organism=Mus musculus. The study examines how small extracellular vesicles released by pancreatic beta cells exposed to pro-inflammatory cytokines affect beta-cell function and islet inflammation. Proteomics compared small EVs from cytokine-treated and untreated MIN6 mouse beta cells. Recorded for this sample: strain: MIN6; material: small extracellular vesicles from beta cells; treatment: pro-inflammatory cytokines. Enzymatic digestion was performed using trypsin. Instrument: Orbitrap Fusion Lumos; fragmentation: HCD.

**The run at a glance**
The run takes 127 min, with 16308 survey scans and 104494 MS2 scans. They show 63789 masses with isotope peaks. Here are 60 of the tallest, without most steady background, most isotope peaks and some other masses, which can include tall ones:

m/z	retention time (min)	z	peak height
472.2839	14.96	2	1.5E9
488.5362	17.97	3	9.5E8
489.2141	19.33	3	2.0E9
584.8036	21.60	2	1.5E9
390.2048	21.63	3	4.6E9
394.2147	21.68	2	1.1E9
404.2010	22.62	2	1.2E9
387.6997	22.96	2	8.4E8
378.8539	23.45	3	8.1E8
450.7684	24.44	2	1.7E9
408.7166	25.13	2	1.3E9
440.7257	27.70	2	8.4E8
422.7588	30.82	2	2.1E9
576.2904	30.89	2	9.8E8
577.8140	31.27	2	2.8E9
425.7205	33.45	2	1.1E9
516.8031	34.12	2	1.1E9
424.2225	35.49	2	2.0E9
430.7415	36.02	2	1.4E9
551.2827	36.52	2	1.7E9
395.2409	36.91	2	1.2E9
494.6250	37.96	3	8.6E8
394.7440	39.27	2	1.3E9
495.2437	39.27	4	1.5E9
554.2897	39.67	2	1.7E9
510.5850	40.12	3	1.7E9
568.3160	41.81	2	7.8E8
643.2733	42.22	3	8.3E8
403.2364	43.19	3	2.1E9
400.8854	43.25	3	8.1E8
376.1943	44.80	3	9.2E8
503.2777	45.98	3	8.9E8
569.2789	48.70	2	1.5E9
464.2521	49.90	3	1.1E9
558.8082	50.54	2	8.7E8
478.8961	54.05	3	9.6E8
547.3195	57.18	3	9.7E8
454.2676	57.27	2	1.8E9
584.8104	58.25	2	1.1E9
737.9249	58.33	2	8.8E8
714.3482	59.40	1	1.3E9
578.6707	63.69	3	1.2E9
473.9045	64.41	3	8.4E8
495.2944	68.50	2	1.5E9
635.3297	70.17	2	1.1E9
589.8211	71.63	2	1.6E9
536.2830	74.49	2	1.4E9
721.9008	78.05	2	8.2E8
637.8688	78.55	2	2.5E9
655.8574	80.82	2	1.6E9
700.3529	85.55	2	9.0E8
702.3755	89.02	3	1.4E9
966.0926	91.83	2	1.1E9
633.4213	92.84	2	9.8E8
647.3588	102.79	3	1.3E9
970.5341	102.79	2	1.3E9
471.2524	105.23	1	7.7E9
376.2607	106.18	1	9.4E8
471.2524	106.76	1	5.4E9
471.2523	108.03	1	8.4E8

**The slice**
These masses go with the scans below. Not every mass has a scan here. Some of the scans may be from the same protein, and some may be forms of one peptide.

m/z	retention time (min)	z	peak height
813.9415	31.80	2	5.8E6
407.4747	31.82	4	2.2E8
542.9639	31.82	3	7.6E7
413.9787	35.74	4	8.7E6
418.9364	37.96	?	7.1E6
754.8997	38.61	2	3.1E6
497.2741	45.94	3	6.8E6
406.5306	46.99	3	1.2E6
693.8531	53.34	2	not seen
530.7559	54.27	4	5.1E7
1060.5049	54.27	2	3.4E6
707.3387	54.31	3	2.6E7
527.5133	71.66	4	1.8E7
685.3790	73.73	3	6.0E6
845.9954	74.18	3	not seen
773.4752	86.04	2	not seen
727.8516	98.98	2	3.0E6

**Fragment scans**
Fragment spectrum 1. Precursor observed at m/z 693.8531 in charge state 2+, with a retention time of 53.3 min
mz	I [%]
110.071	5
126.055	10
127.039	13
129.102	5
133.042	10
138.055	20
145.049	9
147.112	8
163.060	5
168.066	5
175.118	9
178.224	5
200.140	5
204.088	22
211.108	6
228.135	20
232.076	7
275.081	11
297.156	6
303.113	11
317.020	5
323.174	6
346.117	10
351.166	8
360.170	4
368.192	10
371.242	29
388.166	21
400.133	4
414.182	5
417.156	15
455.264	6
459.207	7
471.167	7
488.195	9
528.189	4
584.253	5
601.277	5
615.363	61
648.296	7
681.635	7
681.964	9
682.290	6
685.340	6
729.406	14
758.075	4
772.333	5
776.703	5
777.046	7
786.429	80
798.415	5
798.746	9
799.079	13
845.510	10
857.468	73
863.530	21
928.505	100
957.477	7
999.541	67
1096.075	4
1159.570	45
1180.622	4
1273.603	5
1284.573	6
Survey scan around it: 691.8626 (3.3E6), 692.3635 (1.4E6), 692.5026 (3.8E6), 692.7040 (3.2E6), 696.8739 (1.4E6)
Putative peptide: INC(+57.02)AAAGNPFPVR
Confidence: very strong
Peak labels:
  175.118 y1
  371.242 y3
  615.363 y5
  729.406 y6
  786.429 y7
  857.468 y8
  928.505 y9
  999.541 y10
  1159.570 y11
  1273.603 y12
  228.135 b2
  388.166 b3
  459.207 b4
  601.277 b6
  211.108 b2-NH3
  584.253 b6-NH3
  200.140 a2
  360.170 a3
  685.340 parent-NH3^2+
  232.076 internal C(+57.02)A
  275.081 internal NC(+57.02)
  303.113 internal C(+57.02)AA
  346.117 internal NC(+57.02)A
  417.156 internal NC(+57.02)AA
  133.042 imm C(cam)

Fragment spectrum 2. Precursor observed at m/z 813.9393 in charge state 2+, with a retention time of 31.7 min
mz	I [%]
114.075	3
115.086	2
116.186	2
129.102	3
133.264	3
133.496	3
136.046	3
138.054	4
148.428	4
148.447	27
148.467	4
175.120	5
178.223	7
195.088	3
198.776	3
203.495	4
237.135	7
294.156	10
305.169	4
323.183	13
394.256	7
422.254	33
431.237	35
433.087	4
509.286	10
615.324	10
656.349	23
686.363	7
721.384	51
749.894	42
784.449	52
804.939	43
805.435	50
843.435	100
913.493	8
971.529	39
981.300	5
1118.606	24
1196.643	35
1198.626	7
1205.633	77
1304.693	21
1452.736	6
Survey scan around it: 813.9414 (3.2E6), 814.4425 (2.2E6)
Putative peptide: KGHVSFKPSLDQQR
Confidence: very strong
Peak labels:
  175.120 y1
  431.237 y3
  843.435 y7
  971.529 y8
  1118.606 y9
  1205.633 y10
  1304.693 y11
  721.384 y12^2+
  749.894 y13^2+
  323.183 b3
  422.254 b4
  509.286 b5
  656.349 b6
  784.449 b7
  1196.643 b11
  305.169 b3-H2O
  394.256 a4
  804.939 parent-H2O^2+
  805.435 parent-NH3^2+
  195.088 internal GH
  237.135 internal HV
  294.156 internal GHV

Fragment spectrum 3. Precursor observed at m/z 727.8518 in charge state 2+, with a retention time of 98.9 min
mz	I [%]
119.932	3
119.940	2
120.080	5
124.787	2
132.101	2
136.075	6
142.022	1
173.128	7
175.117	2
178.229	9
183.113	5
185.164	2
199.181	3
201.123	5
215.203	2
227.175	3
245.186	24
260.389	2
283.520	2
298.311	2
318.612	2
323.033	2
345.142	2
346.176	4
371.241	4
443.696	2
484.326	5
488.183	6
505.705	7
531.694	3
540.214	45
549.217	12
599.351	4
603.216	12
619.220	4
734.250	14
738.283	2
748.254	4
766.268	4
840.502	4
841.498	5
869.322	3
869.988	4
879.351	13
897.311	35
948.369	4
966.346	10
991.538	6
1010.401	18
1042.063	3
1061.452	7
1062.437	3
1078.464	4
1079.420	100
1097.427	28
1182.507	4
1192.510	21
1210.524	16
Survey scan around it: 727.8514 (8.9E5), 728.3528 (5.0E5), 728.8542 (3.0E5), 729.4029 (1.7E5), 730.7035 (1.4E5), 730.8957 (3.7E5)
Putative peptide: MPC(+57.02)TEDYLSLIL
Confidence: very strong
Peak labels:
  132.101 y1
  245.186 y2
  619.220 b5
  734.250 b6
  897.311 b7
  1010.401 b8
  1097.427 b9
  1210.524 b10
  227.175 y2-H2O
  1079.420 b9-H2O
  1192.510 b10-H2O
  869.322 a7
  173.128 internal LS-CO
  183.113 internal LS-H2O
  201.123 internal LS
  488.183 internal PC(+57.02)TE
  766.268 internal PC(+57.02)TEDY
  136.075 imm Y

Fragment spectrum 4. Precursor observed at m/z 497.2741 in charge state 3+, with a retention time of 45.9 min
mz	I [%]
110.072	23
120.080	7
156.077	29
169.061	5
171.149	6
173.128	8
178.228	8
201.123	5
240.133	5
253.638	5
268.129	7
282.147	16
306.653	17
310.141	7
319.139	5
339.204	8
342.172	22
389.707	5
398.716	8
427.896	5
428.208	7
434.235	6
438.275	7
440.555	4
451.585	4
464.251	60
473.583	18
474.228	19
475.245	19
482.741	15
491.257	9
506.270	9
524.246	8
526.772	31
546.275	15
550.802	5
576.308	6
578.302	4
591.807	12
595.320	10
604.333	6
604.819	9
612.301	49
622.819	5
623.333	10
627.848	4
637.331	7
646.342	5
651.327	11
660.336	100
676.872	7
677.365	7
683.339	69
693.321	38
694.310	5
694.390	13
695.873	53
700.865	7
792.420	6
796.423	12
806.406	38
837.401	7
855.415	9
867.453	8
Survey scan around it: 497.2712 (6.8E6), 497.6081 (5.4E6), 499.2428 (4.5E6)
Putative peptide: VVT(-18.01)GVANALAHRYH
Confidence: strong
Peak labels:
  156.077 y1
  319.139 y2
  475.245 y3
  612.301 y4
  306.653 y4^2+
  683.339 y5
  342.172 y5^2+
  796.423 y6
  398.716 y6^2+
  867.453 y7
  434.235 y7^2+
  491.257 y8^2+
  526.772 y9^2+
  576.308 y10^2+
  604.819 y11^2+
  646.342 y12^2+
  695.873 y13^2+
  464.251 y13^3+
  339.204 b4
  438.275 b5
  694.390 b8
  482.741 y8-NH3^2+
  637.331 y12-H2O^2+
  677.365 b8-NH3
  171.149 a2
  240.133 internal VT(-18.01)G
  110.072 imm H

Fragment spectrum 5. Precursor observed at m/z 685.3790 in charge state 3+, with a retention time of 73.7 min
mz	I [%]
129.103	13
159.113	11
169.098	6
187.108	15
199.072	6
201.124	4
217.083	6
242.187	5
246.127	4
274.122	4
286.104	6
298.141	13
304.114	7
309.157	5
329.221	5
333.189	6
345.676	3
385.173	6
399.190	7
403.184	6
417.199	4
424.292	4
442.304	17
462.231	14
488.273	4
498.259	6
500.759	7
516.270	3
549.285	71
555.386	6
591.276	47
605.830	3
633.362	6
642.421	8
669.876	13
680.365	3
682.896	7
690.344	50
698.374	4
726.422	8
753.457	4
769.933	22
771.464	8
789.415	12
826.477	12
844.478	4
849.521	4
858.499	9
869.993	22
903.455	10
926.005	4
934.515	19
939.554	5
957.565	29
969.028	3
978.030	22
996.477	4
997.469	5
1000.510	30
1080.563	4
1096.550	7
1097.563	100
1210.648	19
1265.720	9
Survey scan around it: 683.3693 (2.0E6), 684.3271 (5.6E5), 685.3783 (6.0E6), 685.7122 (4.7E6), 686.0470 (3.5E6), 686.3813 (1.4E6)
Putative peptide: VSESLSLKLPPNVVEESAR
Confidence: very strong
Peak labels:
  333.189 y3
  462.231 y4
  591.276 y5
  690.344 y6
  345.676 y6^2+
  789.415 y7
  903.455 y8
  1000.510 y9
  500.759 y9^2+
  1097.563 y10
  549.285 y10^2+
  1210.648 y11
  605.830 y11^2+
  669.876 y12^2+
  726.422 y13^2+
  769.933 y14^2+
  826.477 y15^2+
  869.993 y16^2+
  934.515 y17^2+
  978.030 y18^2+
  187.108 b2
  403.184 b4
  516.270 b5
  844.478 b8
  957.565 b9
  1265.720 b12
  633.362 b12^2+
  682.896 b13^2+
  926.005 y17-NH3^2+
  969.028 y18-H2O^2+
  169.098 b2-H2O
  298.141 b3-H2O
  385.173 b4-H2O
  498.259 b5-H2O
  698.374 b7-H2O
  939.554 b9-H2O
  159.113 a2
  488.273 a5
  199.072 internal SE-H2O
  201.124 internal SL
  217.083 internal SE
  242.187 internal LK
  286.104 internal SES-H2O
  304.114 internal SES
  309.157 internal PPN
  329.221 internal SLK
  417.199 internal SESL
  442.304 internal LSLK

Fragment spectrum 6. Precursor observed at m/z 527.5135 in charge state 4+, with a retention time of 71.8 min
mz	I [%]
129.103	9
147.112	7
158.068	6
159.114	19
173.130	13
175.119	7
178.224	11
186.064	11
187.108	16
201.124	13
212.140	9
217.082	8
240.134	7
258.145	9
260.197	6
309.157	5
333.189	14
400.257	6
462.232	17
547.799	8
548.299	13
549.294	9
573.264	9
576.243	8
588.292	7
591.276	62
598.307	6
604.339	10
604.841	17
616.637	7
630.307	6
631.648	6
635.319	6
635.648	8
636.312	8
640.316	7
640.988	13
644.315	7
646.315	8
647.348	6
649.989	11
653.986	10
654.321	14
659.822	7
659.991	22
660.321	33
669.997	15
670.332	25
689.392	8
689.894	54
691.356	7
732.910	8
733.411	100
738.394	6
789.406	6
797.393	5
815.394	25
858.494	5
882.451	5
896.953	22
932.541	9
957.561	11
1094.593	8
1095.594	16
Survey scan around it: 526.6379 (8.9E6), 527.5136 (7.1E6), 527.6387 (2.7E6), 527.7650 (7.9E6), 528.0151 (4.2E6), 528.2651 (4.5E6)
Putative peptide: VSESLSLKLPPNVVEESAR plus an iron(III) ion in place of three protons (+52.911 Da), site not determined
Confidence: weak
Peak labels:
  175.119 y1
  333.189 y3
  462.232 y4
  591.276 y5
  789.406 y7
  549.294 y10^2+
  640.988 y17^3+
  669.997 y18^3+
  187.108 b2
  659.822 b12^2+
  573.264 y5-H2O
  159.114 a2
  309.157 internal PPN
  670.332 y18^3+ isotope

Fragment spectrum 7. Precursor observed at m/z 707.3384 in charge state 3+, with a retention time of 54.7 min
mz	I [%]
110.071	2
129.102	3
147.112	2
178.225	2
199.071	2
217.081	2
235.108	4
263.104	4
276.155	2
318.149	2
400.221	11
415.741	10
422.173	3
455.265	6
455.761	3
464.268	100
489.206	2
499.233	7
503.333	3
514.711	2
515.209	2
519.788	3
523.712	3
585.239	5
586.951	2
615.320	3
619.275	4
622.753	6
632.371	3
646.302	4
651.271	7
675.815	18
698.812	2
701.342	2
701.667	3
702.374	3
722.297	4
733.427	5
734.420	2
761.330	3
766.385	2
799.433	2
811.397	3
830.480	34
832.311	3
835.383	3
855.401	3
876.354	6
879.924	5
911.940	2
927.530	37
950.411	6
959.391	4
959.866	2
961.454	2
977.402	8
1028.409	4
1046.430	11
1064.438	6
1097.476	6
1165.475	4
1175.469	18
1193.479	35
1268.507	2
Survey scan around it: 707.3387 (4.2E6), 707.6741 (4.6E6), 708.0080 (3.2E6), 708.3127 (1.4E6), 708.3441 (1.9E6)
Putative peptide: DFVHFDDTSEPPTETVRK
Confidence: very strong
Peak labels:
  147.112 y1
  503.333 y4
  632.371 y5
  733.427 y6
  830.480 y7
  415.741 y7^2+
  927.530 y8
  464.268 y8^2+
  811.397 y14^2+
  879.924 y15^2+
  586.951 y15^3+
  263.104 b2
  499.233 b4
  646.302 b5
  761.330 b6
  876.354 b7
  977.402 b8
  489.206 b8^2+
  1064.438 b9
  1193.479 b10
  129.102 y1-H2O
  455.265 y8-H2O^2+
  455.761 y8-NH3^2+
  519.788 y9-H2O^2+
  959.391 b8-H2O
  1046.430 b9-H2O
  523.712 b9-H2O^2+
  1175.469 b10-H2O
  235.108 a2
  701.342 parent-H2O^3+
  701.667 parent-NH3^3+
  199.071 internal DT-H2O
  217.081 internal DT
  110.071 imm H
Looks chimeric with: LGM(+15.99)FDLHYC(+57.02)DK, 2+, precursor 707.81. Ions: b3 318.149, y3 422.173, y4 585.239, y5 722.297, y6 835.383, y7 950.411, y8 1097.476, b10 1268.507

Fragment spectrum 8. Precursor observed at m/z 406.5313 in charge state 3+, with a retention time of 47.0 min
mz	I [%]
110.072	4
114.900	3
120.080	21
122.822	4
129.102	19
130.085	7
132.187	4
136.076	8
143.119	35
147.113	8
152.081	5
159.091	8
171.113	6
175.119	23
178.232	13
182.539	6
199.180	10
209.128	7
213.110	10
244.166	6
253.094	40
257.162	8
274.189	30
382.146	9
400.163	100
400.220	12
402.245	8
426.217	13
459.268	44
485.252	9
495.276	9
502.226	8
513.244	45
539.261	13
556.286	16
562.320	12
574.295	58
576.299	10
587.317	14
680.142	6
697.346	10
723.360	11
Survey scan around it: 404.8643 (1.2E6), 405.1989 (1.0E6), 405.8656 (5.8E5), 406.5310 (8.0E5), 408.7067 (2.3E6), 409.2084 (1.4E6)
Putative peptide: DHFLMDGQVR
Confidence: very strong
Peak labels:
  175.119 y1
  274.189 y2
  402.245 y3
  459.268 y4
  574.295 y5
  253.094 b2
  400.163 b3
  513.244 b4
  257.162 y2-NH3
  556.286 y5-H2O
  382.146 b3-H2O
  485.252 a4
  110.072 imm H
  120.080 imm F

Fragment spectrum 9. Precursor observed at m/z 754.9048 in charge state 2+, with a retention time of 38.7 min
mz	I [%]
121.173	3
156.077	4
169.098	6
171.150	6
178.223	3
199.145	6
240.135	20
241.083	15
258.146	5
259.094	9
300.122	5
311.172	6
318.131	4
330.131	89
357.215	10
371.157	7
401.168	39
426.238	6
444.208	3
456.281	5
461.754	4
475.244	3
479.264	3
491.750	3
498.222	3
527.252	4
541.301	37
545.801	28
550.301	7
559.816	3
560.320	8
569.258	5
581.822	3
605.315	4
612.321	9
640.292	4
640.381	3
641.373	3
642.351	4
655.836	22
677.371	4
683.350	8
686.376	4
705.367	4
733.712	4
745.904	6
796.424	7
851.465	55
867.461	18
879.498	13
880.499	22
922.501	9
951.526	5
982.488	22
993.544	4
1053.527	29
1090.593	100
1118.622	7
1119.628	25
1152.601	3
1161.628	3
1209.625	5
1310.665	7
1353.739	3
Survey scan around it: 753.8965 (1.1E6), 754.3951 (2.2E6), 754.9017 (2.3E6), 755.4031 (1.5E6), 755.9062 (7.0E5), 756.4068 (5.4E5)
Relative to scan 4, this peptide measures about 18.99 Da heavier. The peaks in common include that scan's y1, y3, y5, y6 and y7. Shifted by that mass, divided by the ion's charge: scan 4's y12^2+ to 655.836, y13^2+ to 705.367.
Putative peptide: VVTGVAN(+0.98)ALAHRYH
Confidence: very strong
Peak labels:
  156.077 y1
  475.244 y3
  683.350 y5
  796.424 y6
  867.461 y7
  982.488 y8
  491.750 y8^2+
  1053.527 y9
  1152.601 y10
  1209.625 y11
  605.315 y11^2+
  1310.665 y12
  655.836 y12^2+
  705.367 y13^2+
  199.145 b2
  357.215 b4
  456.281 b5
  642.351 b7
  1353.739 b13
  677.371 b13^2+
  879.498 b10-H2O
  171.150 a2
  745.904 parent-H2O^2+
  240.135 internal VTG-H2O
  258.146 internal VTG

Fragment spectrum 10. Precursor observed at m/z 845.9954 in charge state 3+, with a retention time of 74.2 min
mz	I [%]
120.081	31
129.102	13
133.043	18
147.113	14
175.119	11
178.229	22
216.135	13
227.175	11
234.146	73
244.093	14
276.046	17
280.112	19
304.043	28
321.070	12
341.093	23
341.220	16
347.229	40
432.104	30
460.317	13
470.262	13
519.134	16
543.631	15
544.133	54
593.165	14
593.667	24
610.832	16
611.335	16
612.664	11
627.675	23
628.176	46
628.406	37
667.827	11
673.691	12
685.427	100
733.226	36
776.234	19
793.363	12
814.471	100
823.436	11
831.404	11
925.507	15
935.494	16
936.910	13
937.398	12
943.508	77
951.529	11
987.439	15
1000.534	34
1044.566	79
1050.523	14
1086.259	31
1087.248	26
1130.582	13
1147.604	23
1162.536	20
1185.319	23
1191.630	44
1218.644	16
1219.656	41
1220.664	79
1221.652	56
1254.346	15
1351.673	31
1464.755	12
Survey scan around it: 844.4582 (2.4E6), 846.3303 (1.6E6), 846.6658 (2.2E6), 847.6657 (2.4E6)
Putative peptide: not identified

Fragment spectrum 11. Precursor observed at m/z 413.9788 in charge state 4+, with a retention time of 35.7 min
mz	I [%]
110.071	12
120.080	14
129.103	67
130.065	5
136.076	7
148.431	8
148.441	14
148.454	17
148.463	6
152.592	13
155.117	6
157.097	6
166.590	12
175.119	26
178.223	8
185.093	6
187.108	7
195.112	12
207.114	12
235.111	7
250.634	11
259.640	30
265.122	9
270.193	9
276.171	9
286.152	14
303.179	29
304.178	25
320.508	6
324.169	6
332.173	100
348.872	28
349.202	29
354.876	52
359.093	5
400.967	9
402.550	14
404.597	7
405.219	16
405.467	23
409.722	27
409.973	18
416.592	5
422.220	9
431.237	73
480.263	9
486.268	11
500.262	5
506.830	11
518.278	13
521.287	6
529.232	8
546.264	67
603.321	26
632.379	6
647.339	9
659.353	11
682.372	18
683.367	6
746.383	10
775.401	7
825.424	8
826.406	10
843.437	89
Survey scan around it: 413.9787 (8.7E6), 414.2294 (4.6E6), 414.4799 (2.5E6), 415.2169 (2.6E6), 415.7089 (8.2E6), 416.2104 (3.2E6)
Against scan 2, this peptide measures about 26.02 Da heavier. Recurring here: scan 2's y1, y3 and y7. Moved by the same mass: that scan's b3 to 349.202, b6 to 682.372.
Putative peptide: (+26.02)-KGHVSFKPSLDQQR
Confidence: moderate
Peak labels:
  175.119 y1
  303.179 y2
  431.237 y3
  546.264 y4
  659.353 y5
  746.383 y6
  843.437 y7
  422.220 y7^2+
  486.268 y8^2+
  603.321 y10^2+
  402.550 y10^3+
  500.262 y13^3+
  155.117 b1
  349.202 b3
  682.372 b6
  286.152 y2-NH3
  529.232 y4-NH3
  265.122 y4-NH3^2+
  825.424 y7-H2O
  826.406 y7-NH3
  195.112 b2-NH3
  332.173 b3-NH3
  166.590 b3-NH3^2+
  518.278 b5-NH3
  259.640 b5-NH3^2+
  409.722 parent-NH3^4+
  157.097 internal PS-CO
  185.093 internal PS
  187.108 internal VS
  207.114 internal SF-CO
  235.111 internal SF
  276.171 internal FK
  324.169 internal HVS
  110.071 imm H
  120.080 imm F
  409.973 parent-NH3^4+ isotope

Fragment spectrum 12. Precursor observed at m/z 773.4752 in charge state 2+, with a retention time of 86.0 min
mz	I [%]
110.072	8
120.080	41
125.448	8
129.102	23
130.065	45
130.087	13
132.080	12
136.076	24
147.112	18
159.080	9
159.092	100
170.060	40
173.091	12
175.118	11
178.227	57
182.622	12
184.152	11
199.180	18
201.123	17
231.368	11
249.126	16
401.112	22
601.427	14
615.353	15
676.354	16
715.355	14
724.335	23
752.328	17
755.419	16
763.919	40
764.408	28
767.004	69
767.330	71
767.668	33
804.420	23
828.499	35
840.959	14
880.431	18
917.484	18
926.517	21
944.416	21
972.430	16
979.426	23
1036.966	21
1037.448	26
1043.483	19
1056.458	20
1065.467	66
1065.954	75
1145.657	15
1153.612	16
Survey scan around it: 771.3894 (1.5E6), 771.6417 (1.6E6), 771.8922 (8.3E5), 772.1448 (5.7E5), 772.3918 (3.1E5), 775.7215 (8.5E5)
Putative peptide: no peptide assigned

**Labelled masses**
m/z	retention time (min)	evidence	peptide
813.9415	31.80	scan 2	KGHVSFKPSLDQQR
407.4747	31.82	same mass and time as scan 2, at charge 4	KGHVSFKPSLDQQR
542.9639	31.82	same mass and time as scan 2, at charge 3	KGHVSFKPSLDQQR
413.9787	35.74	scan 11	(+26.02)-KGHVSFKPSLDQQR (uncertain)
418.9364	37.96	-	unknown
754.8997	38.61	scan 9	VVTGVAN(+0.98)ALAHRYH
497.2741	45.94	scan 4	VVT(-18.01)GVANALAHRYH
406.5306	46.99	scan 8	DHFLMDGQVR
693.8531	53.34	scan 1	INC(+57.02)AAAGNPFPVR
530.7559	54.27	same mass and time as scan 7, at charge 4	DFVHFDDTSEPPTETVRK
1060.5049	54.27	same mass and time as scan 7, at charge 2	DFVHFDDTSEPPTETVRK
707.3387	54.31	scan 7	DFVHFDDTSEPPTETVRK
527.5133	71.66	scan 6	VSESLSLKLPPNVVEESAR, carrying an iron(III) ion in place of three protons (+52.911 Da) at an undetermined site (only a guess)
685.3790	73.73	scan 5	VSESLSLKLPPNVVEESAR
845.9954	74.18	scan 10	unknown
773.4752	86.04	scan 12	unknown
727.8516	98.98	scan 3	MPC(+57.02)TEDYLSLIL